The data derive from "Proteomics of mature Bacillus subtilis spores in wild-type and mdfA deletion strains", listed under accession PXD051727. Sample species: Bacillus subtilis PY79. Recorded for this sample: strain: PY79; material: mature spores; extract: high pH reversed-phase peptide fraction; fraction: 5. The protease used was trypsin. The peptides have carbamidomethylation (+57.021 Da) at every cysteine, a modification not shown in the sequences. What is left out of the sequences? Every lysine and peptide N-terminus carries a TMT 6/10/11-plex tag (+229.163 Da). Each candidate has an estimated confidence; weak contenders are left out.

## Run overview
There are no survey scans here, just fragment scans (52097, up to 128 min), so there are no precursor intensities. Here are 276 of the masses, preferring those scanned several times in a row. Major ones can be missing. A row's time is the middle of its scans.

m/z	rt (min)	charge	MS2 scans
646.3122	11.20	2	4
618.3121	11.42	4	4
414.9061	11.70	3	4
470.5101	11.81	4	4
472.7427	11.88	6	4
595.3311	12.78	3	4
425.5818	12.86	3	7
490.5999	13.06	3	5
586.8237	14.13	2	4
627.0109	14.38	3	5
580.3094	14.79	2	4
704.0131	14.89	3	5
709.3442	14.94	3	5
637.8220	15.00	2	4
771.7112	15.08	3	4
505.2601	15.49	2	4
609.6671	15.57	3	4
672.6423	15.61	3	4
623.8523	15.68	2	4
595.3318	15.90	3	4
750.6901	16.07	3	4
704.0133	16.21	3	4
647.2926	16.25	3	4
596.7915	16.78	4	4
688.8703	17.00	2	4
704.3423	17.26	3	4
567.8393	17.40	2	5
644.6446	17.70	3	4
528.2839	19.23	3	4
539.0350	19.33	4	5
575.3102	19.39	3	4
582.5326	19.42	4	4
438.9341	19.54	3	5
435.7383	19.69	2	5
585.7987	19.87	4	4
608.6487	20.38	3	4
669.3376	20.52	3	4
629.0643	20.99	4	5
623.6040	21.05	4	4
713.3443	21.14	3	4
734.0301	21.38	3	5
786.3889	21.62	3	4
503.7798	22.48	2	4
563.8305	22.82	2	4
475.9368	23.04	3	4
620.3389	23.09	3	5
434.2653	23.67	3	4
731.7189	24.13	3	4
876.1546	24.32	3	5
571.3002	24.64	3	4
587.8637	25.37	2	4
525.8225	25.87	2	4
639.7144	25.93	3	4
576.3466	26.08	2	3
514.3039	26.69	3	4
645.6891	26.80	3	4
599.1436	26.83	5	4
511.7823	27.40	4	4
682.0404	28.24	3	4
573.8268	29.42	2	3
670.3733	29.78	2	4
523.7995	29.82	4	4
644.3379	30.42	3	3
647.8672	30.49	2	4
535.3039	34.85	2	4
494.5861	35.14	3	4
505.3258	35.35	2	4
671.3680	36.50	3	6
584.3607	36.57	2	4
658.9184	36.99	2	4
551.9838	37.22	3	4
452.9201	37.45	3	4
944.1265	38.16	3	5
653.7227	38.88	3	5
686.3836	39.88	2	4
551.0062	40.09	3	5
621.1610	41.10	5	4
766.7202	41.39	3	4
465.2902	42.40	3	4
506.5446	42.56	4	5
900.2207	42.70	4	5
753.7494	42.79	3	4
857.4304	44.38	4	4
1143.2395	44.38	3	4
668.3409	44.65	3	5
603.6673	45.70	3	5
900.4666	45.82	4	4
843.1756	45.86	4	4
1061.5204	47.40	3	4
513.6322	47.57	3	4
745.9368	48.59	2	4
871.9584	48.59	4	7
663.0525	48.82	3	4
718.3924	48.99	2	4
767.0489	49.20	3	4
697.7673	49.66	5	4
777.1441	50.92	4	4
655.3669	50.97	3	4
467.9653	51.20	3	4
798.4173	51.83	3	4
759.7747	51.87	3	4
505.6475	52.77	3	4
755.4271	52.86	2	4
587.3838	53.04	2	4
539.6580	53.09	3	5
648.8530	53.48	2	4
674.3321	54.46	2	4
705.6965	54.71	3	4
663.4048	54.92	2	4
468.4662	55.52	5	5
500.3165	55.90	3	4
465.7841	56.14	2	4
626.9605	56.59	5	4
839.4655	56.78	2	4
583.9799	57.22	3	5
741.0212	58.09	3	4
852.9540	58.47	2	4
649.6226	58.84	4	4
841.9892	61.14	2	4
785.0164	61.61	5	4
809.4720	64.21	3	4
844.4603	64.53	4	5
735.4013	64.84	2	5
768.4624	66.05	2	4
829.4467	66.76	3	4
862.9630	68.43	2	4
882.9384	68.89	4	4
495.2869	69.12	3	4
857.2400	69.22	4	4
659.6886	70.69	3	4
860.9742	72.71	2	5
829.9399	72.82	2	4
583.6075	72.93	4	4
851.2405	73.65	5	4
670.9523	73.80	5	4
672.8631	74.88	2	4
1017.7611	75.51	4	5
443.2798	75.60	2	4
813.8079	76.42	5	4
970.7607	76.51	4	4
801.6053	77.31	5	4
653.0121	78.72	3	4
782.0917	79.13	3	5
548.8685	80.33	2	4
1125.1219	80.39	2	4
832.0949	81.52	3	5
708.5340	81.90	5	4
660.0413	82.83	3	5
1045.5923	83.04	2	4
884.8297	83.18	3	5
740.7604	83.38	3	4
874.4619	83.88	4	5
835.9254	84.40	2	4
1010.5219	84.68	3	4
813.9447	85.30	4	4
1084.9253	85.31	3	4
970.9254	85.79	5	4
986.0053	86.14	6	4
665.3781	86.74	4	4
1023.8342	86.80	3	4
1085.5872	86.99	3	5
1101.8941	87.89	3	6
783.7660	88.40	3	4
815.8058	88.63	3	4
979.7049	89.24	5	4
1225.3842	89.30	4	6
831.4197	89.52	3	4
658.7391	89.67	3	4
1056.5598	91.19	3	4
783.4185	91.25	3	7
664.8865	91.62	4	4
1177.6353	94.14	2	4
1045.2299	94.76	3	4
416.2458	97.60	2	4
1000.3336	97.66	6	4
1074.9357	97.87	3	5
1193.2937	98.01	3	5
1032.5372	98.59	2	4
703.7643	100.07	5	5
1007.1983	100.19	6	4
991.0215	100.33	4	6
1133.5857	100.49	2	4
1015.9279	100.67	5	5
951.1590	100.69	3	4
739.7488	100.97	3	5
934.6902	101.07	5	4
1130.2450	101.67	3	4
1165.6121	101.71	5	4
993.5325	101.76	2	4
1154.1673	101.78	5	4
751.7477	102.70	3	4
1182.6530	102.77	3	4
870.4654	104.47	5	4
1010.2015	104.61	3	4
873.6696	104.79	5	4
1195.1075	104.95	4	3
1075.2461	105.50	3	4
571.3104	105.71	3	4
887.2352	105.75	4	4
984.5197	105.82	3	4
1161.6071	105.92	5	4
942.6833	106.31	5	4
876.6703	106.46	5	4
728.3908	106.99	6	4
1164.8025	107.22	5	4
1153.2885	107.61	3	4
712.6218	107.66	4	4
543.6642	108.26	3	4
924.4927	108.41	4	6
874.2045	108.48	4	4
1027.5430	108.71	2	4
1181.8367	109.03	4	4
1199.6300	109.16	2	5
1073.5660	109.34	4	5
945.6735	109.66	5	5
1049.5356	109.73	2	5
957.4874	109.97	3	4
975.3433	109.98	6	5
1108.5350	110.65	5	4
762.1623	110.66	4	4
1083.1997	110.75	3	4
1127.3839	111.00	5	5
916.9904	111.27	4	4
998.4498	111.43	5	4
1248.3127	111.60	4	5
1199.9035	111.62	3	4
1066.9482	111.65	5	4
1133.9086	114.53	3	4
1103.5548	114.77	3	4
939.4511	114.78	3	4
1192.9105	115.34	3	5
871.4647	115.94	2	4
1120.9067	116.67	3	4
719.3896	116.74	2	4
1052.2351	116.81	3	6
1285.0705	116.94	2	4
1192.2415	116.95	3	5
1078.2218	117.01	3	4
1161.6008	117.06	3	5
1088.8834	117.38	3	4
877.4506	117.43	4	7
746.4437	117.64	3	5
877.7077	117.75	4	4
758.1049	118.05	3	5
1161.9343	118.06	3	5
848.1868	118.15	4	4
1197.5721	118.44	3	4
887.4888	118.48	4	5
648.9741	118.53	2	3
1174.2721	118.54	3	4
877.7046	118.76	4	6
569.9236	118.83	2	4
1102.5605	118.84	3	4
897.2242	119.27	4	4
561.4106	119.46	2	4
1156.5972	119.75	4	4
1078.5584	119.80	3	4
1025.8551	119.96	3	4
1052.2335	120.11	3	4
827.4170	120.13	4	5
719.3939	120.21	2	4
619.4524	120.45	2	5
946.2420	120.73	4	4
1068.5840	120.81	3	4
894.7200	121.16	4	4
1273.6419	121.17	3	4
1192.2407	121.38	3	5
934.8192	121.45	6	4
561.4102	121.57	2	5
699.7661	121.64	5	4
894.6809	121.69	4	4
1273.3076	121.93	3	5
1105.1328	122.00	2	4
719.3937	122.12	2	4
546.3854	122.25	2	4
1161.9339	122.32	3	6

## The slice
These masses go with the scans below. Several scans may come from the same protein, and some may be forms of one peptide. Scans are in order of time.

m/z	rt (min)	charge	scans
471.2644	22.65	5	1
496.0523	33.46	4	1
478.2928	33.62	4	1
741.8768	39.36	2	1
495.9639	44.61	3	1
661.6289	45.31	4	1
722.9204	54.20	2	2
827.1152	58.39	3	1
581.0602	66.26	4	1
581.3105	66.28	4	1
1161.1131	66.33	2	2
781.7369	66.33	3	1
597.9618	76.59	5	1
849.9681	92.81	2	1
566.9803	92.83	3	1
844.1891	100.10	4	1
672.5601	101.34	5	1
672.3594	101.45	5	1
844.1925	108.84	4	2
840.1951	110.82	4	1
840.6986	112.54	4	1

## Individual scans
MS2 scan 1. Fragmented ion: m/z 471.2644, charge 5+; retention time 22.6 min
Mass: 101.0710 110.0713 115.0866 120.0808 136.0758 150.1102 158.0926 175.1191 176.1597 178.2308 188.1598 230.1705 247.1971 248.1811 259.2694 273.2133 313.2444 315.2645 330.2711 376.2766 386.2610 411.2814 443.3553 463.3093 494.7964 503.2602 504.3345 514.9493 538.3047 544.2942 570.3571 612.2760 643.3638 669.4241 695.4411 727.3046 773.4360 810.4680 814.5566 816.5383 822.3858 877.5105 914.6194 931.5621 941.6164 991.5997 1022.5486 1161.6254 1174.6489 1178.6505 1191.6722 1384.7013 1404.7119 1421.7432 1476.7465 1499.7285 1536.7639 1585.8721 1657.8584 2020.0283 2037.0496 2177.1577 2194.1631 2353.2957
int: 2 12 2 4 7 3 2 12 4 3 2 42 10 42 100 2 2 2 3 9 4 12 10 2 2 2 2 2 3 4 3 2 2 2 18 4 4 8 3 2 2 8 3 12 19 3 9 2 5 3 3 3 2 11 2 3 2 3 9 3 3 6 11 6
Best candidate: TQKN[Deamidated]GADRPDDYKR (0.99)
Source protein: Uncharacterized protein YozQ (yozQ, Q7WY68)
Identified fragments: y1 = 175.1191, y3 = 695.4411, y4 = 810.4680, y6 = 1022.5486, y7 = 1178.6505, y10 = 1421.7432, y11 = 1536.7639, b3 = 816.5383, b4 = 931.5621, b5(2+) = 494.7964, b7 = 1174.6489, b10(3+) = 514.9493, b11 = 1657.8584, y1-NH3 = 158.0926, y6-NH3(2+) = 503.2602, y7-NH3 = 1161.6254, y10-NH3 = 1404.7119, imm. Q = 101.0710, imm. Y = 136.0758, cleaved tag = 230.1705

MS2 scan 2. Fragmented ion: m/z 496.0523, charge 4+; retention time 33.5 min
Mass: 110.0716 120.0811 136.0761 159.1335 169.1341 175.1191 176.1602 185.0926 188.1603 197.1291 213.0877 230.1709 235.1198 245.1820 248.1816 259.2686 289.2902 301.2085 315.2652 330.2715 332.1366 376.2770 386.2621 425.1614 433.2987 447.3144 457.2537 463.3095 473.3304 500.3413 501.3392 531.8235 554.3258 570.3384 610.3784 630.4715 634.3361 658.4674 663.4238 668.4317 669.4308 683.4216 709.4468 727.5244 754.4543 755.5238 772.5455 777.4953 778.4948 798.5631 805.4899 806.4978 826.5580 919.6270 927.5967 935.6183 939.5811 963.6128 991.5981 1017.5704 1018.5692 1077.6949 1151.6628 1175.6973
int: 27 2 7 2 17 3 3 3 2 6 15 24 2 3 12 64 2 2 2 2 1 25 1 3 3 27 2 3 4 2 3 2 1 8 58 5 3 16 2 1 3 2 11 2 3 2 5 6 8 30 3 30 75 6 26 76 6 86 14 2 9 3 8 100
Best candidate: AKPAHPDPVYAK (0.99)
Source protein: Uncharacterized protein YjqC (yjqC, O34423)
Identified fragments: y1 = 376.2770, y2 = 447.3144, y3 = 610.3784, y4 = 709.4468, y5 = 806.4978, b1 = 301.2085, b2 = 658.4674, b3 = 755.5238, b4 = 826.5580, b5 = 963.6128, b7 = 1175.6973, a2 = 630.4715, a3 = 727.5244, a4 = 798.5631, a5 = 935.6183, int(PV-CO) = 169.1341, int(PD-CO) = 185.0926, int(PV) = 197.1291, int(PD) = 213.0877, int(HP) = 235.1198, imm. H = 110.0716, imm. Y = 136.0761, cleaved tag = 230.1709

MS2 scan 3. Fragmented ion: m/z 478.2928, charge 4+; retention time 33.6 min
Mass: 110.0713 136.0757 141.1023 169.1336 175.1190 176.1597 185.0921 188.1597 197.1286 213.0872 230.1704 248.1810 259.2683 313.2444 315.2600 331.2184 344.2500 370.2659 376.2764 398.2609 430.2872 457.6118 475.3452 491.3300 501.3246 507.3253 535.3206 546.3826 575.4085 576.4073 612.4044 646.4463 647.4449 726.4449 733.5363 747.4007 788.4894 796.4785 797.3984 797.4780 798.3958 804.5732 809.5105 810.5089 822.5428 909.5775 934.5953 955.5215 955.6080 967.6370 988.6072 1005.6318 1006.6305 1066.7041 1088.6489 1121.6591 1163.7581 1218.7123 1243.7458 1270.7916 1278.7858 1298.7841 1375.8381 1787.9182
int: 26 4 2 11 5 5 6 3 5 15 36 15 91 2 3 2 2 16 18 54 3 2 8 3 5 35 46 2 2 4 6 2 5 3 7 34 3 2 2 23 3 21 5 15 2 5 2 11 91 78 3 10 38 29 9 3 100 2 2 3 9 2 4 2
Best candidate: PAHPDPVYAKK (0.99)
Source protein: Uncharacterized protein YjqC (yjqC, O34423)
Identified fragments: y1 = 376.2764, y2 = 733.5363, y3 = 804.5732, y4 = 967.6370, y5 = 1066.7041, y6 = 1163.7581, y7 = 1278.7858, y8 = 1375.8381, b2 = 398.2609, b3 = 535.3206, b5 = 747.4007, a2 = 370.2659, a3 = 507.3253, int(PV-CO) = 169.1336, int(PD-CO) = 185.0921, int(PV) = 197.1286, int(PD) = 213.0872, int(PVYAK) = 788.4894, imm. H = 110.0713, imm. Y = 136.0757, cleaved tag = 230.1704

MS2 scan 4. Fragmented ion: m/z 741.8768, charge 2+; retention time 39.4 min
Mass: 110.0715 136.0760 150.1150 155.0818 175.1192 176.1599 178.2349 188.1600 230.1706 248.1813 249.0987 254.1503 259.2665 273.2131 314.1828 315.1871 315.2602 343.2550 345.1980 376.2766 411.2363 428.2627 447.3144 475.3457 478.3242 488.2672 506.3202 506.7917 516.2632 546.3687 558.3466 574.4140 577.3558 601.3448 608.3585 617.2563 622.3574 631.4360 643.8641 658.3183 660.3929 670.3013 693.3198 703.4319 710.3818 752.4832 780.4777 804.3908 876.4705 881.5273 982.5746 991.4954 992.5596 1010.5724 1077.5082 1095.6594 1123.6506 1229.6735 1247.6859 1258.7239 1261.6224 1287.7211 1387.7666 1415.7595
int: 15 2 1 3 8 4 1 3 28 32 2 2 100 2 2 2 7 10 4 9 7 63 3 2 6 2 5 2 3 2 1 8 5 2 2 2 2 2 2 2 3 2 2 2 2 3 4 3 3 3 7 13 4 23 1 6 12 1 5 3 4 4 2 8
Best candidate: LYAM[Oxidation]TDDPGVR (0.99)
Source protein: Uncharacterized protein YjqC (yjqC, O34423)
Identified fragments: y1 = 175.1192, y4 = 428.2627, y6 = 658.3183, b1 = 343.2550, b2 = 506.3202, b3 = 577.3558, y3-NH3 = 314.1828, y4-NH3 = 411.2363, b4-CH4SO = 660.3929, b6-CH4SO = 876.4705, b7-CH4SO = 991.4954, a1 = 315.2602, a2 = 478.3242, int(PGV) = 254.1503, imm. Y = 136.0760, cleaved tag = 230.1706

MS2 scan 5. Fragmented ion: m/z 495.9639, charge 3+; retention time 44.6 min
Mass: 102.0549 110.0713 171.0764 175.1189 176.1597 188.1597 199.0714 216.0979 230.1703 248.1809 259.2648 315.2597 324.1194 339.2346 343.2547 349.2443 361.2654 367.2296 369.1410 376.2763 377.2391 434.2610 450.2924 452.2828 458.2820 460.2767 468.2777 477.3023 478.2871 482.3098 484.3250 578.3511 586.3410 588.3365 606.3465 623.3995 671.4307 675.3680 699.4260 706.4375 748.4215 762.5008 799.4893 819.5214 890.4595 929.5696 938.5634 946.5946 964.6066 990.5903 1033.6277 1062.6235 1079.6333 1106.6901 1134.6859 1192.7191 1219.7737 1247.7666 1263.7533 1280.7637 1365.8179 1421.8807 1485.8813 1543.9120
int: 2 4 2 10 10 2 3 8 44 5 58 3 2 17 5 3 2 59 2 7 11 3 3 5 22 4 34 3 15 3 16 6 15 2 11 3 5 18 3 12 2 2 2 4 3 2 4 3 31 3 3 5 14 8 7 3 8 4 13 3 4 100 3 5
Best candidate: LN[Deamidated]QIM[Oxidation]RPVIR (0.70)
Source protein: UPF0053 protein YugS (yugS, O05241), if the peptide is right
Identified fragments: y1 = 175.1189, y4 = 484.3250, b1 = 343.2547, b2 = 458.2820, b3 = 586.3410, b4 = 699.4260, y5-NH3 = 623.3995, y8-CH4SO = 964.6066, y9-CH4SO = 1079.6333, b6-CH4SO = 938.5634, b8-CH4SO = 1134.6859, b9-CH4SO = 1247.7666, a1 = 315.2597, a4 = 671.4307, precursor = 1485.8813, cleaved tag = 230.1703

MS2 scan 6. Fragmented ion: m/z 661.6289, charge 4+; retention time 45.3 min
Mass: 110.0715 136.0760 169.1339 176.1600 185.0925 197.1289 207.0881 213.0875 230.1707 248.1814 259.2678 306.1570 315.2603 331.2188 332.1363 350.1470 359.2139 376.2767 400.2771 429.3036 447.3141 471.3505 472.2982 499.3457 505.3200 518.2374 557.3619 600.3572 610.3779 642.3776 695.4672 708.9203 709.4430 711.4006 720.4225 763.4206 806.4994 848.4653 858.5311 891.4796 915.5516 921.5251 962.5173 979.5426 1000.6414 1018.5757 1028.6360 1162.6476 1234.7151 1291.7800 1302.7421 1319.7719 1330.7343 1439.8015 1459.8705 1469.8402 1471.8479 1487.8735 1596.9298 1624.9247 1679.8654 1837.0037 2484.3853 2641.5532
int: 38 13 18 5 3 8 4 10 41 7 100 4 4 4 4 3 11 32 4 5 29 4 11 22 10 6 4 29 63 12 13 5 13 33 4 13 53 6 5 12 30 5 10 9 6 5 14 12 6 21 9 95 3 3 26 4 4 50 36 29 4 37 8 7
Best candidate: ELQYQAKPAHPDPVYAK picked at isotope +1 (0.99)
Source protein: Uncharacterized protein YjqC (yjqC, O34423)
Identified fragments: y1 = 376.2767, y2 = 447.3141, y3 = 610.3779, y4 = 709.4430, y5 = 806.4994, y6 = 921.5251, y7 = 1018.5757, b1 = 359.2139, b2 = 472.2982, b3 = 600.3572, b4 = 763.4206, b5 = 891.4796, b6 = 962.5173, b7 = 1319.7719, b8(2+) = 708.9203, b9 = 1487.8735, b10 = 1624.9247, b12 = 1837.0037, y2-H2O = 429.3036, b7-NH3 = 1302.7421, a1 = 331.2188, a7 = 1291.7800, a9 = 1459.8705, a10 = 1596.9298, int(PV-CO) = 169.1339, int(PD-CO) = 185.0925, int(PV) = 197.1289, int(PD) = 213.0875, int(PAH) = 306.1570, int(HPD) = 350.1470, int(PAHPD) = 518.2374, int(QAK) = 557.3619, int(YQAK) = 720.4225, imm. H = 110.0715, imm. Y = 136.0760, cleaved tag = 230.1707

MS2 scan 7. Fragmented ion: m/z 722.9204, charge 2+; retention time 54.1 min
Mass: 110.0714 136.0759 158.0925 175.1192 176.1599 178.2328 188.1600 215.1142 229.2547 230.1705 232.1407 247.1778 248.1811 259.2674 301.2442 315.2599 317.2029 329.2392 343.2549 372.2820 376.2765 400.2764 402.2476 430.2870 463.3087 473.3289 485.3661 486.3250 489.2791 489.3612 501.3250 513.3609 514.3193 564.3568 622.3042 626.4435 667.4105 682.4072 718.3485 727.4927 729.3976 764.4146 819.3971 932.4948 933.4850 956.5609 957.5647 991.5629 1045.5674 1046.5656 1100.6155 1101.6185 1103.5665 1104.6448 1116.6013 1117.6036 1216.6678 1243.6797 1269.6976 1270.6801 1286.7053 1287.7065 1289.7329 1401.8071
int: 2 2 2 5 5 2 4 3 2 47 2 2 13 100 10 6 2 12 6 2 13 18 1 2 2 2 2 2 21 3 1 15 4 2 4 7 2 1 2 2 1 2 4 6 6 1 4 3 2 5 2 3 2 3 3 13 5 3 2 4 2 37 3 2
Best candidate: VALITGGDSGIGR (0.50) / VAIITGGDSGIGR (0.50)
These differ only by I and L, which have the same mass.
Source protein: General stress protein 39 (ydaD, P80873) (or a close relative)
Identified fragments, assuming the first: y1 = 175.1192, y2 = 232.1407, y4 = 402.2476, y5 = 489.2791, y8 = 718.3485, y9 = 819.3971, y11 = 1045.5674, y12 = 1116.6013, b1 = 329.2392, b2 = 400.2764, b3 = 513.3609, b4 = 626.4435, b5 = 727.4927, b8 = 956.5609, b10 = 1100.6155, y1-NH3 = 158.0925, y2-NH3 = 215.1142, a1 = 301.2442, a2 = 372.2820, a3 = 485.3661, cleaved tag = 230.1705, b10 iso1 = 1101.6185
Looks chimeric with: IGNPASWDK/2 at m/z 723.41, with y1 = 376.2765, b3 = 514.3193, b5 = 682.4072, y4 = 764.4146, y8 = 1103.5665

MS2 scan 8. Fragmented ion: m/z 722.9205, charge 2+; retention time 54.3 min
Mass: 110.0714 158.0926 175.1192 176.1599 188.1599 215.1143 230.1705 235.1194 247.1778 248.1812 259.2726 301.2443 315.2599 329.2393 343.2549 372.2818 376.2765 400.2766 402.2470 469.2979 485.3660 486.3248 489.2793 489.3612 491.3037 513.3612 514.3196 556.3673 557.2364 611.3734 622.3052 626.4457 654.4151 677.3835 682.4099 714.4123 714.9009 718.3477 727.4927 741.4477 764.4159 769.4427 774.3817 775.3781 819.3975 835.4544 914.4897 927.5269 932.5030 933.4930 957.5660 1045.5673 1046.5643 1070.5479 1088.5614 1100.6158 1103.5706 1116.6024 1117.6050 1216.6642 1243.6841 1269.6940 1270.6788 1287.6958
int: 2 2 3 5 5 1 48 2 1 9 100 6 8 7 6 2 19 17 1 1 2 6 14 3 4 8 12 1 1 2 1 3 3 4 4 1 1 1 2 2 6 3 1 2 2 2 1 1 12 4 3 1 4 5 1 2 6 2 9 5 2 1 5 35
Best candidate: VALITGGDSGIGR (0.50) / VAIITGGDSGIGR (0.50)
These differ only by I and L, which have the same mass.
Source protein: General stress protein 39 (ydaD, P80873) (or a close relative)
Identified fragments, assuming the first: y1 = 175.1192, y4 = 402.2470, y5 = 489.2793, y8 = 718.3477, y9 = 819.3975, y11 = 1045.5673, y12 = 1116.6024, b1 = 329.2393, b2 = 400.2766, b3 = 513.3612, b4 = 626.4457, b5 = 727.4927, b10 = 1100.6158, y1-NH3 = 158.0926, y2-NH3 = 215.1143, a1 = 301.2443, a2 = 372.2818, a3 = 485.3660, precursor-NH3(2+) = 714.4123, cleaved tag = 230.1705
Looks chimeric with: IGNPASWDK/2 at m/z 723.41, with y1 = 376.2765, y2 = 491.3037, b3 = 514.3196, b4 = 611.3734, y3 = 677.3835, b5 = 682.4099, y4 = 764.4159, b6 = 769.4427, y5 = 835.4544, y6 = 932.5030, b8 = 1070.5479, y8 = 1103.5706

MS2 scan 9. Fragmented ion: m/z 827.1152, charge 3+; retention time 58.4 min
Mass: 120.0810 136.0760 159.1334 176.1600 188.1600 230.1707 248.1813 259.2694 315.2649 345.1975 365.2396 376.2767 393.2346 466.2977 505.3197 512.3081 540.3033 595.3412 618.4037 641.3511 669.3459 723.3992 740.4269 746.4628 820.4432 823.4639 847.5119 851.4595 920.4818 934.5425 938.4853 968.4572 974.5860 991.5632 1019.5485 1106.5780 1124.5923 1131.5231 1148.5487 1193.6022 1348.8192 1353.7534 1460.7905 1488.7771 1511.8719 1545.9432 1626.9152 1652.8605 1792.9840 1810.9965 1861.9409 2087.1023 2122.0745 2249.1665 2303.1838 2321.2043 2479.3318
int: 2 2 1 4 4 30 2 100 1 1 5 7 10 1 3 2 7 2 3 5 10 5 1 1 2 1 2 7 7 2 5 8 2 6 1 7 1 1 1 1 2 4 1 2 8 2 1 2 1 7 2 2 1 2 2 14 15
Best candidate: YFEPSDYKGSTQLEK (0.99)
Source protein: Uncharacterized protein YozQ (yozQ, Q7WY68)
Identified fragments: y1 = 376.2767, y2 = 505.3197, y3 = 618.4037, y4 = 746.4628, y5 = 847.5119, y6 = 934.5425, y7 = 991.5632, y8 = 1348.8192, y10 = 1626.9152, y12 = 1810.9965, y14 = 2087.1023, b1 = 393.2346, b2 = 540.3033, b3 = 669.3459, b6 = 968.4572, b7 = 1131.5231, b8 = 1488.7771, b12 = 1861.9409, y12-H2O = 1792.9840, a1 = 365.2396, a2 = 512.3081, a3 = 641.3511, a8 = 1460.7905, precursor = 2479.3318, int(PSDYK) = 820.4432, imm. F = 120.0810, imm. Y = 136.0760, cleaved tag = 230.1707

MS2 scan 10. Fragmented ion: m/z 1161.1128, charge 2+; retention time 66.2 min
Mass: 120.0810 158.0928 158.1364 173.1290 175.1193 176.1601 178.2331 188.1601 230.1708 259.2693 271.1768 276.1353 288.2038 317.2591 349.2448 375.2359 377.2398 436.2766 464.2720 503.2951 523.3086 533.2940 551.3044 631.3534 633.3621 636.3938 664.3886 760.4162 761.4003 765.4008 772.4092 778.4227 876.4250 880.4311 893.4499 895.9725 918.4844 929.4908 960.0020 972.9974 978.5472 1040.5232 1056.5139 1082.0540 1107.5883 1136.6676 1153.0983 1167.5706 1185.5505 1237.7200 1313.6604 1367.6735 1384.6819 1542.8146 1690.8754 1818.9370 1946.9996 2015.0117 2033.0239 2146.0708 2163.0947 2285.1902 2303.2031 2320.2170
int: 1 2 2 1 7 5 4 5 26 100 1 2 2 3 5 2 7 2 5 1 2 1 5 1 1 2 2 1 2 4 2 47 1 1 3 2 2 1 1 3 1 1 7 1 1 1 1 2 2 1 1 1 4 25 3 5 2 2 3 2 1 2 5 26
Best candidate: FSSLDKEYDFQQSIR (0.99)
Source protein: Uncharacterized protein YozQ (yozQ, Q7WY68)
Identified fragments: y1 = 175.1193, y2 = 288.2038, y3 = 375.2359, y4 = 503.2951, y5 = 631.3534, y6 = 778.4227, y7 = 893.4499, y8 = 1056.5139, y9 = 1185.5505, y10 = 1542.8146, y13(2+) = 929.4908, y14(2+) = 972.9974, b1 = 377.2398, b2 = 464.2720, b3 = 551.3044, b4 = 664.3886, b6 = 1136.6676, b7(2+) = 633.3621, b9(2+) = 772.4092, b10 = 1690.8754, b11 = 1818.9370, b12 = 1946.9996, y1-NH3 = 158.0928, y2-NH3 = 271.1768, y6-H2O = 760.4162, y7-NH3 = 876.4250, b3-H2O = 533.2940, b5-H2O = 761.4003, a1 = 349.2448, a2 = 436.2766, a3 = 523.3086, a4 = 636.3938, int(FQ) = 276.1353, int(DKEY) = 765.4008, imm. F = 120.0810, cleaved tag = 230.1708

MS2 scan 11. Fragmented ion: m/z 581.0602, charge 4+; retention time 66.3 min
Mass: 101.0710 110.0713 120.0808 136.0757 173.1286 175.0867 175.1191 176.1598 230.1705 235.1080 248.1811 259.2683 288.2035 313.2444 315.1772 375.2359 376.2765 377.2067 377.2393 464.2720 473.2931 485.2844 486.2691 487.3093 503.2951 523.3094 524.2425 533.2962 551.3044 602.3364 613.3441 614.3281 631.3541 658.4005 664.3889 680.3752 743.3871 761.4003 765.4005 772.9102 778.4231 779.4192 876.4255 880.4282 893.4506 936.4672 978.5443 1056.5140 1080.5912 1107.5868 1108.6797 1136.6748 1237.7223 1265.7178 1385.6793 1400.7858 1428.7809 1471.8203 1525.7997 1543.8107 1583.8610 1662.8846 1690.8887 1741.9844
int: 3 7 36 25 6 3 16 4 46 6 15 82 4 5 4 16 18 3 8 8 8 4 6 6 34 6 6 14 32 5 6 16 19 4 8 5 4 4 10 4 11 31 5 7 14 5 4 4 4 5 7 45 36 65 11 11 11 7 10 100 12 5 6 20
Same neutral mass as scan 10, at another charge and at about the same time. Recurring here: scan 10's y1, y2, y3, y4, y5, y6, y7 and y8.
Best candidate: FSSLDKEYDFQQSIR (0.99)
Source protein: Uncharacterized protein YozQ (yozQ, Q7WY68)
Identified fragments: y1 = 175.1191, y2 = 288.2035, y3 = 375.2359, y4 = 503.2951, y5 = 631.3541, y6 = 778.4231, y7 = 893.4506, y8 = 1056.5140, b1 = 377.2393, b2 = 464.2720, b3 = 551.3044, b4 = 664.3889, b5 = 779.4192, b6 = 1136.6748, b7 = 1265.7178, b8 = 1428.7809, b9 = 1543.8107, b10 = 1690.8887, y4-H2O = 485.2844, y4-NH3 = 486.2691, y5-H2O = 613.3441, y5-NH3 = 614.3281, y7-NH3 = 876.4255, b3-H2O = 533.2962, b5-H2O = 761.4003, b9-H2O = 1525.7997, a3 = 523.3094, a6 = 1108.6797, a7 = 1237.7223, a8 = 1400.7858, a10 = 1662.8846, int(DK) = 473.2931, int(KE) = 487.3093, int(DKE) = 602.3364, int(DKEY) = 765.4005, imm. Q = 101.0710, imm. F = 120.0808, imm. Y = 136.0757, cleaved tag = 230.1705

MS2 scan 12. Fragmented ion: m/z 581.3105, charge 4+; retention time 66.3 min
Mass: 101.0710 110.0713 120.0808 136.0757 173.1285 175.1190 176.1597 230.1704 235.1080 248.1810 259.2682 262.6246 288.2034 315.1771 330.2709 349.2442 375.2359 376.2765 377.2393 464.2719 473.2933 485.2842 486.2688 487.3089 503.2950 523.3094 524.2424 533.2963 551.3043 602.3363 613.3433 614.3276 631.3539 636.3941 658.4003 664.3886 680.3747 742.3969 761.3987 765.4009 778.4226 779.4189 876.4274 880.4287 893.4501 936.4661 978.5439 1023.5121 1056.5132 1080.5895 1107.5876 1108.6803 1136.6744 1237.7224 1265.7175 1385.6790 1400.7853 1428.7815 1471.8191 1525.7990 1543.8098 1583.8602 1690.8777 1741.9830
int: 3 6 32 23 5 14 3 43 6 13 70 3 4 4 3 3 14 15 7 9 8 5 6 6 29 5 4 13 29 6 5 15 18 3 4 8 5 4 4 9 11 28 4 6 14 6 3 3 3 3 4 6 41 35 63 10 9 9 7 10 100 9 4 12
Best candidate: FSSLDKEYDFQQSIR picked at isotope +1 (0.99)
Source protein: Uncharacterized protein YozQ (yozQ, Q7WY68)
Identified fragments: y1 = 175.1190, y2 = 288.2034, y3 = 375.2359, y4 = 503.2950, y5 = 631.3539, y6 = 778.4226, y7 = 893.4501, y8 = 1056.5132, b1 = 377.2393, b2 = 464.2719, b3 = 551.3043, b4 = 664.3886, b5 = 779.4189, b6 = 1136.6744, b7 = 1265.7175, b8 = 1428.7815, b9 = 1543.8098, b10 = 1690.8777, y4-H2O = 485.2842, y4-NH3 = 486.2688, y5-H2O = 613.3433, y5-NH3 = 614.3276, y7-NH3 = 876.4274, b3-H2O = 533.2963, b5-H2O = 761.3987, b9-H2O = 1525.7990, a1 = 349.2442, a3 = 523.3094, a4 = 636.3941, a6 = 1108.6803, a7 = 1237.7224, a8 = 1400.7853, int(DK) = 473.2933, int(KE) = 487.3089, int(DKE) = 602.3363, int(DKEY) = 765.4009, imm. Q = 101.0710, imm. F = 120.0808, imm. Y = 136.0757, cleaved tag = 230.1704

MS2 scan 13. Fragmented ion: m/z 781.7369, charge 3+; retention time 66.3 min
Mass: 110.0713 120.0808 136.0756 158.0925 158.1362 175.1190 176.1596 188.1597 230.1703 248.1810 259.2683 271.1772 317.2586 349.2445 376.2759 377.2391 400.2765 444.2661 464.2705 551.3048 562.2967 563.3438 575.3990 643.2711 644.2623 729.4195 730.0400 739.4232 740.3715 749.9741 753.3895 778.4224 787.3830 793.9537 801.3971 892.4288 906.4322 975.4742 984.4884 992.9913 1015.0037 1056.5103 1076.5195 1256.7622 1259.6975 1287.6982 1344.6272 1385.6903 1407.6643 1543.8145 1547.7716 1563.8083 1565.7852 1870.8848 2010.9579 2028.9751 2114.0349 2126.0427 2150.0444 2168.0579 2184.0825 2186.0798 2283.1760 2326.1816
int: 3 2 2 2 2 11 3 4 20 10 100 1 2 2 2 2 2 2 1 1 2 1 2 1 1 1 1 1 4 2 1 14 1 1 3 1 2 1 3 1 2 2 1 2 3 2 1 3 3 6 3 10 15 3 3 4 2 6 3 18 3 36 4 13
Relative to scan 11, this peptide measures about 21.98 Da heavier. The peaks in common include scan 11's b1, b2, b3, y1, y6 and y8. Shifted by that mass: scan 11's b5 to 801.3971, b7 to 1287.6982, b9 to 1565.7852.
Best candidate: FSSLDKEYDFQQSIR with a sodium ion in place of a proton (+21.982 Da); the site is not settled (0.90)
Source protein: Uncharacterized protein YozQ (yozQ, Q7WY68)
Identified fragments: y1 = 175.1190, y6 = 778.4224, y8 = 1056.5103, b1 = 377.2391, b2 = 464.2705, b3 = 551.3048, b5 = 801.3971, b7 = 1287.6982, b9 = 1565.7852, y1-NH3 = 158.0925, y2-NH3 = 271.1772, y14-NH3(2+) = 975.4742, b9-H2O = 1547.7716, a1 = 349.2445, a7 = 1259.6975, imm. F = 120.0808, imm. Y = 136.0756, cleaved tag = 230.1703

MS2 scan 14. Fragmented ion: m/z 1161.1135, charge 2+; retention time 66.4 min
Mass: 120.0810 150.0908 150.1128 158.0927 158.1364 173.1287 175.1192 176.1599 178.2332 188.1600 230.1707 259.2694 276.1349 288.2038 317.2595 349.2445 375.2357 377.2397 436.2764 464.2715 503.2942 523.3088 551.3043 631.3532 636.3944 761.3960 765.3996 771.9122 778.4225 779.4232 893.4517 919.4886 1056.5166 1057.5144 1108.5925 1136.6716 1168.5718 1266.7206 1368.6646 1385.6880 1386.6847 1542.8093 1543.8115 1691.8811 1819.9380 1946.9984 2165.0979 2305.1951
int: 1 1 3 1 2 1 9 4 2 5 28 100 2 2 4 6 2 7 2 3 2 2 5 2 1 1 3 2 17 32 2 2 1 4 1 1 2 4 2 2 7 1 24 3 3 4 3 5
Same neutral mass as scan 11, in a different charge state and at about the same time. Shared peaks include that scan's y1, y2, y3, y4, y5, y6, y7 and y8.
Best candidate: FSSLDKEYDFQQSIR (0.99)
Source protein: Uncharacterized protein YozQ (yozQ, Q7WY68)
Identified fragments: y1 = 175.1192, y2 = 288.2038, y3 = 375.2357, y4 = 503.2942, y5 = 631.3532, y6 = 778.4225, y7 = 893.4517, y8 = 1056.5166, y10 = 1542.8093, y10(2+) = 771.9122, b1 = 377.2397, b2 = 464.2715, b3 = 551.3043, b5 = 779.4232, b6 = 1136.6716, b9 = 1543.8115, b12 = 1946.9984, y1-NH3 = 158.0927, a1 = 349.2445, a2 = 436.2764, a3 = 523.3088, int(DKEY) = 765.3996, imm. F = 120.0810, cleaved tag = 230.1707

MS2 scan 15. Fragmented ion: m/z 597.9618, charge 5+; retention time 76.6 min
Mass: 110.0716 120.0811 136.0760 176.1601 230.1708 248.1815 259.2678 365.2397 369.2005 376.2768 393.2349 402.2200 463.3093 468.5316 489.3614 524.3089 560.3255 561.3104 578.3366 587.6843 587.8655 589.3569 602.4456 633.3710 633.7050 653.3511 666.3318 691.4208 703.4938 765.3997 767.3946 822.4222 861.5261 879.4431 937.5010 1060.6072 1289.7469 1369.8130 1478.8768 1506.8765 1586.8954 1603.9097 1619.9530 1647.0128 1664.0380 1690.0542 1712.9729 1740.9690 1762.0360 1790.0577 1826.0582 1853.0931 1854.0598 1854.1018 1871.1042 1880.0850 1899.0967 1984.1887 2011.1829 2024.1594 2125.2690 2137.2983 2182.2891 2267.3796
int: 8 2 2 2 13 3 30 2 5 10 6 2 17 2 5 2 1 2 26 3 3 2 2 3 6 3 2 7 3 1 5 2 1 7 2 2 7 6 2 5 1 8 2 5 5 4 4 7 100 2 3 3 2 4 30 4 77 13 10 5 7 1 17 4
Best candidate: YPVIKDDKDHILGIIN[Deamidated]SK (0.99)
Source protein: UPF0053 protein YugS (yugS, O05241)
Identified fragments: y1 = 376.2768, y2 = 463.3093, y3 = 578.3366, y4 = 691.4208, y6 = 861.5261, b1 = 393.2349, b3 = 589.3569, b6(2+) = 587.8655, b7 = 1289.7469, b8 = 1647.0128, b9 = 1762.0360, b10 = 1899.0967, b10(3+) = 633.7050, b12 = 2125.2690, b13 = 2182.2891, y3-H2O = 560.3255, y3-NH3 = 561.3104, a1 = 365.2397, a10 = 1871.1042, imm. H = 110.0716, imm. Y = 136.0760, cleaved tag = 230.1708

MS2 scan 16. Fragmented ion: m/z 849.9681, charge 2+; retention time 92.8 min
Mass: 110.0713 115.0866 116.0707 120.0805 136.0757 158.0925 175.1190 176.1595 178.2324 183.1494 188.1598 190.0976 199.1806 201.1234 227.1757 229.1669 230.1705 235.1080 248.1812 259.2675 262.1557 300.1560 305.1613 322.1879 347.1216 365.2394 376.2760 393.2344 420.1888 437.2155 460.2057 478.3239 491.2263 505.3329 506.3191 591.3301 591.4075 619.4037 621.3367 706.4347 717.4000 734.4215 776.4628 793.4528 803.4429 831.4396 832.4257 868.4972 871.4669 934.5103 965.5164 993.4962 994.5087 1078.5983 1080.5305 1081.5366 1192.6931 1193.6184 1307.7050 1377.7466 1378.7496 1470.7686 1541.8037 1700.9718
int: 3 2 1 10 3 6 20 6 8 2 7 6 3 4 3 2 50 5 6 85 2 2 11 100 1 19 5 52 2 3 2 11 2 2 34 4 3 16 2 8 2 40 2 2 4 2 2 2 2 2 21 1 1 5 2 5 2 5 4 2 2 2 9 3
Best candidate: YIISSGN[Deamidated]LLADFR (0.99)
Source protein: Uncharacterized protein YjqC (yjqC, O34423)
Identified fragments: y1 = 175.1190, y2 = 322.1879, y3 = 437.2155, y5 = 621.3367, y6 = 734.4215, y9 = 993.4962, y10 = 1080.5305, y11 = 1193.6184, b1 = 393.2344, b2 = 506.3191, b3 = 619.4037, b4 = 706.4347, b7 = 965.5164, b8 = 1078.5983, b11 = 1377.7466, y1-NH3 = 158.0925, y2-NH3 = 305.1613, y3-NH3 = 420.1888, y4-NH3 = 491.2263, y6-NH3 = 717.4000, y7-H2O = 831.4396, y7-NH3 = 832.4257, a1 = 365.2394, a2 = 478.3239, a3 = 591.4075, int(II-CO) = 199.1806, int(IS) = 201.1234, int(II) = 227.1757, int(LAD) = 300.1560, int(SSGN[Deamidated]) = 347.1216, imm. F = 120.0805, imm. Y = 136.0757, cleaved tag = 230.1705, b11 iso1 = 1378.7496

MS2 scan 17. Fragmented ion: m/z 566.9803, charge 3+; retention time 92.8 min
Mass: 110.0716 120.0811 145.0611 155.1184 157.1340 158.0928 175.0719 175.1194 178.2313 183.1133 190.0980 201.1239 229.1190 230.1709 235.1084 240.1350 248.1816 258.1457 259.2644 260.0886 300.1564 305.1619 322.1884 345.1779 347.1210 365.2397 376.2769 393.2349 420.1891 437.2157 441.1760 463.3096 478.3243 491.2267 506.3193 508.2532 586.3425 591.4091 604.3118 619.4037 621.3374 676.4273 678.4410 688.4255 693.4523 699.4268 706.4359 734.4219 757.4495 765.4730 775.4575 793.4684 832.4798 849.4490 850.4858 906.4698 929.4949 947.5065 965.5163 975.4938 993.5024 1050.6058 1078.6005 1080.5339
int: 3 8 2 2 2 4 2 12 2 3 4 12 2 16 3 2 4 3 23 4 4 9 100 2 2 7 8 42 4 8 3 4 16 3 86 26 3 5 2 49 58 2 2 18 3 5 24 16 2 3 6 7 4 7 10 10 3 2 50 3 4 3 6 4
The same neutral mass as scan 16, at another charge and at about the same time. Shared peaks include that scan's b8, y1, y2, y3, y5, y6, y9 and y10.
Best candidate: YIISSGN[Deamidated]LLADFR (0.99)
Source protein: Uncharacterized protein YjqC (yjqC, O34423)
Identified fragments: y1 = 175.1194, y2 = 322.1884, y3 = 437.2157, y4 = 508.2532, y5 = 621.3374, y6 = 734.4219, y7 = 849.4490, y8 = 906.4698, y9 = 993.5024, y10 = 1080.5339, b1 = 393.2349, b2 = 506.3193, b3 = 619.4037, b4 = 706.4359, b5 = 793.4684, b6 = 850.4858, b7 = 965.5163, b8 = 1078.6005, y1-NH3 = 158.0928, y2-NH3 = 305.1619, y3-NH3 = 420.1891, y4-NH3 = 491.2267, y5-NH3 = 604.3118, y9-H2O = 975.4938, b4-H2O = 688.4255, b5-H2O = 775.4575, b6-H2O = 832.4798, b7-H2O = 947.5065, a1 = 365.2397, a2 = 478.3243, a3 = 591.4091, a4 = 678.4410, a5 = 765.4730, a8 = 1050.6058, int(SG) = 145.0611, int(SS) = 175.0719, int(IS-H2O) = 183.1133, int(IS) = 201.1239, int(N[Deamidated]L) = 229.1190, int(SGN[Deamidated]) = 260.0886, int(LAD) = 300.1564, int(ISSG) = 345.1779, int(SSGN[Deamidated]) = 347.1210, imm. F = 120.0811, cleaved tag = 230.1709

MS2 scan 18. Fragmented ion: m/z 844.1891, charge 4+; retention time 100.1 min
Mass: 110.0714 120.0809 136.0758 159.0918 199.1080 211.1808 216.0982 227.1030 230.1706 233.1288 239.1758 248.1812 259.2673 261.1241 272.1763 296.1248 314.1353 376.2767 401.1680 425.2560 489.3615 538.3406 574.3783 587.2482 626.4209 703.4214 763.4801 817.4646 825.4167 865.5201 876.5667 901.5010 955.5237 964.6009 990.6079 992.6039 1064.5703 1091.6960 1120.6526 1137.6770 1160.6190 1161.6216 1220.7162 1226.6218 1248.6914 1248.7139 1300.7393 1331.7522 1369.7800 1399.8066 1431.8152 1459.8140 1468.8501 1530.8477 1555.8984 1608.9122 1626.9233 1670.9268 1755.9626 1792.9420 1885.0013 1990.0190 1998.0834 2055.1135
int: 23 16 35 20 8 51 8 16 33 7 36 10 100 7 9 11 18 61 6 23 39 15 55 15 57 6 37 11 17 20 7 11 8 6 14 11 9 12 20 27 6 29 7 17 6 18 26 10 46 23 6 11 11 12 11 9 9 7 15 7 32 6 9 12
Best candidate: YKDLLYDVGTEEIGHVEM[Oxidation]LATM[Oxidation]ISR (0.90)
Source protein: Uncharacterized protein YjqC (yjqC, O34423)
Identified fragments: b3 = 865.5201, b5 = 1091.6960, b7 = 1369.7800, b8 = 1468.8501, b10 = 1626.9233, b11 = 1755.9626, b12 = 1885.0013, b13 = 1998.0834, b14 = 2055.1135, b10-H2O = 1608.9122, imm. H = 110.0714, imm. Y = 136.0758, cleaved tag = 230.1706

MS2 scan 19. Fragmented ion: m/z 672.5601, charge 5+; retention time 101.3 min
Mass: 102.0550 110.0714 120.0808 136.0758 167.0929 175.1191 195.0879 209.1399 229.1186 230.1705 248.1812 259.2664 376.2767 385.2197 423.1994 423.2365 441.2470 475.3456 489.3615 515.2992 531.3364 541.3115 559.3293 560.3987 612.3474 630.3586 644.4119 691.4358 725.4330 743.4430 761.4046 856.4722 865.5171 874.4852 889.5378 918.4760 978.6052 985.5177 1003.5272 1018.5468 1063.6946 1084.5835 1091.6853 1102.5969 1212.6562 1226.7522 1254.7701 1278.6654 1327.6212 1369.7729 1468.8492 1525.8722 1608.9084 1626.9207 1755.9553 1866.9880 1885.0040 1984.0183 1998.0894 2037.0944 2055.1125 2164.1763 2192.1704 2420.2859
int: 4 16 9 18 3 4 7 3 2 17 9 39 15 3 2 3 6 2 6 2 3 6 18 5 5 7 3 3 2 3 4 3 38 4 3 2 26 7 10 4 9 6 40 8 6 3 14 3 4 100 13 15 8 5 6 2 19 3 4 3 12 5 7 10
Best candidate: YKDLLYDVGTEEIGHVEM[Oxidation]LATMISR picked at isotope +1 (0.65) / YKDLLYDVGTEEIGHVEMLATM[Oxidation]ISR picked at isotope +1 (0.35)
Localization is not certain.
Source protein: Uncharacterized protein YjqC (yjqC, O34423)
Identified fragments, assuming the first: y1 = 175.1191, b3 = 865.5171, b4 = 978.6052, b5 = 1091.6853, b7 = 1369.7729, b8 = 1468.8492, b9 = 1525.8722, b10 = 1626.9207, b11 = 1755.9553, b12 = 1885.0040, b13 = 1998.0894, b14 = 2055.1125, b15 = 2192.1704, b17 = 2420.2859, y8-CH4SO = 874.4852, y9-CH4SO = 1003.5272, y10-CH4SO = 1102.5969, b10-H2O = 1608.9084, b12-H2O = 1866.9880, b14-H2O = 2037.0944, a5 = 1063.6946, a15 = 2164.1763, int(GH-CO) = 167.0929, int(GH) = 195.0879, int(DL) = 229.1186, int(GHVE) = 423.1994, imm. E = 102.0550, imm. H = 110.0714, imm. Y = 136.0758, cleaved tag = 230.1705

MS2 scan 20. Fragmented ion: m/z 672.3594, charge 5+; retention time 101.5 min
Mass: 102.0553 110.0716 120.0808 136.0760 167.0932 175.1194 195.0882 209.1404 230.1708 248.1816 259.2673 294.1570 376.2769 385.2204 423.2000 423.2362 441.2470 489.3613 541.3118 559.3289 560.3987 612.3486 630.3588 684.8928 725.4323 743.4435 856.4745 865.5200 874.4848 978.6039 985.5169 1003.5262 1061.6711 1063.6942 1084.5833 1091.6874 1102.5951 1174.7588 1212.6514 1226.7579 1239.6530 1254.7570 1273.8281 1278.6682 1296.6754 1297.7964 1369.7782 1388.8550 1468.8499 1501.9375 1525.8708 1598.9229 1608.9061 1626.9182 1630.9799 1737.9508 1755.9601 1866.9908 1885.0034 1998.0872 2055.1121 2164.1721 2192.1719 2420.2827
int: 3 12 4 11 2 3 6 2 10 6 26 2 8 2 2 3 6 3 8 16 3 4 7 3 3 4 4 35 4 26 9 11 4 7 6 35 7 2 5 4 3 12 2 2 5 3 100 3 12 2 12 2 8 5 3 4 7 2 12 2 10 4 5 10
Against scan 18, this peptide measures about 15.97 Da lighter. Recurring here: that scan's b5, b7, b8, b10, b11, b12, b13 and b14.
Best candidate: YKDLLYDVGTEEIGHVEM[Oxidation]LATMISR (0.55) / YKDLLYDVGTEEIGHVEMLATM[Oxidation]ISR (0.30)
Localization is not certain.
Source protein: Uncharacterized protein YjqC (yjqC, O34423)
Identified fragments, assuming the first: y1 = 175.1194, b3 = 865.5200, b4 = 978.6039, b5 = 1091.6874, b6 = 1254.7570, b7 = 1369.7782, b8 = 1468.8499, b9 = 1525.8708, b10 = 1626.9182, b11 = 1755.9601, b12 = 1885.0034, b13 = 1998.0872, b14 = 2055.1121, b15 = 2192.1719, b17 = 2420.2827, y8-CH4SO = 874.4848, y9-CH4SO = 1003.5262, y10-CH4SO = 1102.5951, y11-CH4SO = 1239.6530, y12-CH4SO = 1296.6754, b10-H2O = 1608.9061, b11-H2O = 1737.9508, b12-H2O = 1866.9908, a5 = 1063.6942, a6 = 1226.7579, a10 = 1598.9229, a15 = 2164.1721, int(GH-CO) = 167.0932, int(GH) = 195.0882, int(GHV) = 294.1570, int(GHVE) = 423.2000, imm. E = 102.0553, imm. H = 110.0716, imm. Y = 136.0760, cleaved tag = 230.1708

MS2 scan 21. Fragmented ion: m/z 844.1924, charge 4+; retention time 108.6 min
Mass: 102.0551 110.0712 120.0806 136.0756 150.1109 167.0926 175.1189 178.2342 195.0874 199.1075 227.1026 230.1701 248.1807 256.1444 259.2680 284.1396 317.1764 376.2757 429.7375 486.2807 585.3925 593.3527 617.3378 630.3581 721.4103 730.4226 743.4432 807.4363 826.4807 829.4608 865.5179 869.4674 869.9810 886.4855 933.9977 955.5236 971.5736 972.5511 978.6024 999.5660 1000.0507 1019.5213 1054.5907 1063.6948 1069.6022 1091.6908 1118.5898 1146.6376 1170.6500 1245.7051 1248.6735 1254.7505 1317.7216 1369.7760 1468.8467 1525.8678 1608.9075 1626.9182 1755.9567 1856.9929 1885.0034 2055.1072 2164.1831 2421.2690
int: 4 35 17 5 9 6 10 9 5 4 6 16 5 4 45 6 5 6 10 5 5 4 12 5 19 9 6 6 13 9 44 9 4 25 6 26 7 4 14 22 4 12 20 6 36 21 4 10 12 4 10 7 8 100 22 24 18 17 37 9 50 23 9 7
Same precursor as scan 18, but 8 min later. The peaks in common include scan 18's b3, b5, b7, b8, b10, b11, b12 and b14.
Best candidate: YKDLLYDVGTEEIGHVEM[Oxidation]LATM[Oxidation]ISR (0.99)
Source protein: Uncharacterized protein YjqC (yjqC, O34423)
Identified fragments: y1 = 175.1189, y7 = 807.4363, b3 = 865.5179, b4 = 978.6024, b5 = 1091.6908, b6 = 1254.7505, b7 = 1369.7760, b8 = 1468.8467, b9 = 1525.8678, b10 = 1626.9182, b11 = 1755.9567, b12 = 1885.0034, b14 = 2055.1072, y6-CH4SO = 630.3581, y7-CH4SO = 743.4432, y9-CH4SO = 1019.5213, y10-CH4SO = 1118.5898, b10-H2O = 1608.9075, b12-H2O(2+) = 933.9977, a5 = 1063.6948, int(GH-CO) = 167.0926, int(GH) = 195.0874, imm. E = 102.0551, imm. H = 110.0712, imm. Y = 136.0756, cleaved tag = 230.1701

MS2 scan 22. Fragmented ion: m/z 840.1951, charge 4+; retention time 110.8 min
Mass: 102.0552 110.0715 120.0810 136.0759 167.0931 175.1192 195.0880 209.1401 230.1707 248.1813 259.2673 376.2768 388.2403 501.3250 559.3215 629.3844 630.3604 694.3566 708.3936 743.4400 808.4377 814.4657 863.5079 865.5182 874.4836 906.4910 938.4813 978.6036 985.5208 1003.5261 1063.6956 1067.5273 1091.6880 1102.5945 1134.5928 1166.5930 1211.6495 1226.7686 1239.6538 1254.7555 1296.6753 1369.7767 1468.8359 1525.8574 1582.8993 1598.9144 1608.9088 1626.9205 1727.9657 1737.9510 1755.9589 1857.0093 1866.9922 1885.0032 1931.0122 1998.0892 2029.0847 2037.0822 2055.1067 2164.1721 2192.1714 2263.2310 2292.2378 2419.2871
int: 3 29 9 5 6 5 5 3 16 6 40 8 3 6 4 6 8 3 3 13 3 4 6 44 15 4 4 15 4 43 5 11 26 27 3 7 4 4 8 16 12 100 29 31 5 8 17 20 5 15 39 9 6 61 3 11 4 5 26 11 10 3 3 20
Compared with scan 18, this peptide measures about 15.98 Da lighter. Recurring here: scan 18's b5, b7, b8, b10, b11, b12, b13 and b14.
Best candidate: YKDLLYDVGTEEIGHVEMLATM[Oxidation]ISR (0.95)
Source protein: Uncharacterized protein YjqC (yjqC, O34423)
Identified fragments: y1 = 175.1192, y6 = 694.3566, y8 = 938.4813, y9 = 1067.5273, y10 = 1166.5930, b3 = 865.5182, b4 = 978.6036, b5 = 1091.6880, b6 = 1254.7555, b7 = 1369.7767, b8 = 1468.8359, b9 = 1525.8574, b10 = 1626.9205, b11 = 1755.9589, b12 = 1885.0032, b13 = 1998.0892, b14 = 2055.1067, b15 = 2192.1714, y5-CH4SO = 559.3215, y6-CH4SO = 630.3604, y7-CH4SO = 743.4400, y8-CH4SO = 874.4836, y9-CH4SO = 1003.5261, y10-CH4SO = 1102.5945, y11-CH4SO = 1239.6538, y12-CH4SO = 1296.6753, b10-H2O = 1608.9088, b11-H2O = 1737.9510, b12-H2O = 1866.9922, b14-H2O = 2037.0822, a5 = 1063.6956, a10 = 1598.9144, a11 = 1727.9657, a12 = 1857.0093, a15 = 2164.1721, int(GH-CO) = 167.0931, int(GH) = 195.0880, imm. E = 102.0552, imm. H = 110.0715, imm. Y = 136.0759, cleaved tag = 230.1707

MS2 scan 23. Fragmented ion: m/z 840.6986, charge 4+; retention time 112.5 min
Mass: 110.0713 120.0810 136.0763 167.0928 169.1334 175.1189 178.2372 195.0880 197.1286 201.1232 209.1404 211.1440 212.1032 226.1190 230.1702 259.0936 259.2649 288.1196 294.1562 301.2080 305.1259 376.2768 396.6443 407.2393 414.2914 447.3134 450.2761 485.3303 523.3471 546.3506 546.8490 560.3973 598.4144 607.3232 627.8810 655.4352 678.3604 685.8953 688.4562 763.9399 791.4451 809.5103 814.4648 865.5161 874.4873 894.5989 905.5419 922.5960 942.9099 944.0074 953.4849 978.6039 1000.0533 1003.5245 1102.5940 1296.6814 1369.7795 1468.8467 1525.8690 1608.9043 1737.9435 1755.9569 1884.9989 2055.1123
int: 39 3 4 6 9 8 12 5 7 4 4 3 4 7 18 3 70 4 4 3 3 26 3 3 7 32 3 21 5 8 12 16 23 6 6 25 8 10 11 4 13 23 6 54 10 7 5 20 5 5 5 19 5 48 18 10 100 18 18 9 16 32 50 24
Best candidate: YKDLLYDVGTEEIGHVEM[Oxidation]LATMISR picked at isotope +2 (0.99)
Source protein: Uncharacterized protein YjqC (yjqC, O34423)
Identified fragments: y1 = 175.1189, y5 = 607.3232, y6 = 678.3604, y7 = 791.4451, b3 = 865.5161, b4 = 978.6039, b5(2+) = 546.3506, b6(2+) = 627.8810, b7 = 1369.7795, b8 = 1468.8467, b9 = 1525.8690, b11 = 1755.9569, b12 = 1884.9989, b14 = 2055.1123, y8-CH4SO = 874.4873, y9-CH4SO = 1003.5245, y10-CH4SO = 1102.5940, y12-CH4SO = 1296.6814, b10-H2O = 1608.9043, b11-H2O = 1737.9435, int(GH-CO) = 167.0928, int(GH) = 195.0880, int(IS) = 201.1232, int(EE) = 259.0936, int(GTE) = 288.1196, int(GHV) = 294.1562, int(IGHV) = 407.2393, imm. H = 110.0713, imm. Y = 136.0763, cleaved tag = 230.1702, b5(2+) iso1 = 546.8490

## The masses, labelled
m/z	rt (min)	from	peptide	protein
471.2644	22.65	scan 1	TQKN[Deamidated]GADRPDDYKR	yozQ
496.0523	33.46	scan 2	AKPAHPDPVYAK	yjqC
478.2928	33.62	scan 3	PAHPDPVYAKK	yjqC
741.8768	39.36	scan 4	LYAM[Oxidation]TDDPGVR	yjqC
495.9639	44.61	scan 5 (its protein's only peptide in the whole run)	LN[Deamidated]QIM[Oxidation]RPVIR (uncertain)	yugS, if the peptide is right (rests on one peptide)
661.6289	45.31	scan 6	ELQYQAKPAHPDPVYAK picked at isotope +1	yjqC
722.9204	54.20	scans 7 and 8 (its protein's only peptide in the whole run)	VALITGGDSGIGR (I or L uncertain)	ydaD (or a close relative) (rests on one peptide)
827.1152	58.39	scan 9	YFEPSDYKGSTQLEK	yozQ
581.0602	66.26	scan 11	FSSLDKEYDFQQSIR	yozQ
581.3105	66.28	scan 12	FSSLDKEYDFQQSIR picked at isotope +1	yozQ
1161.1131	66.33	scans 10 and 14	FSSLDKEYDFQQSIR	yozQ
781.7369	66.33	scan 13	FSSLDKEYDFQQSIR, carrying a sodium ion in place of a proton (+21.982 Da) at an undetermined site	yozQ
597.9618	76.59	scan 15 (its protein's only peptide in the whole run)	YPVIKDDKDHILGIIN[Deamidated]SK	yugS (rests on one peptide)
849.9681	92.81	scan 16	YIISSGN[Deamidated]LLADFR	yjqC
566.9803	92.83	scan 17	YIISSGN[Deamidated]LLADFR	yjqC
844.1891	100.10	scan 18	YKDLLYDVGTEEIGHVEM[Oxidation]LATM[Oxidation]ISR	yjqC
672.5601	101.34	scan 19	YKDLLYDVGTEEIGHVEM[Oxidation]LATMISR picked at isotope +1 (site uncertain)	yjqC
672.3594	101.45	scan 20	YKDLLYDVGTEEIGHVEM[Oxidation]LATMISR (site uncertain)	yjqC
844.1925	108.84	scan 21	YKDLLYDVGTEEIGHVEM[Oxidation]LATM[Oxidation]ISR	yjqC
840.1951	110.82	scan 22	YKDLLYDVGTEEIGHVEMLATM[Oxidation]ISR	yjqC
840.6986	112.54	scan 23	YKDLLYDVGTEEIGHVEM[Oxidation]LATMISR picked at isotope +2	yjqC

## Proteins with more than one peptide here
- Scans 1, 9, 10, 11, 12, 13 and 14: 3 peptides of Uncharacterized protein YozQ (yozQ, Q7WY68). These scans cover residues 2-30 and 60-74 of its 97 residues.
- Scans 2, 3, 4, 6, 16, 17, 18, 19, 20, 21, 22 and 23: 6 peptides of Uncharacterized protein YjqC (yjqC, O34423). These scans cover residues 7-24, 55-79, 132-144 and 160-170 of its 278 residues.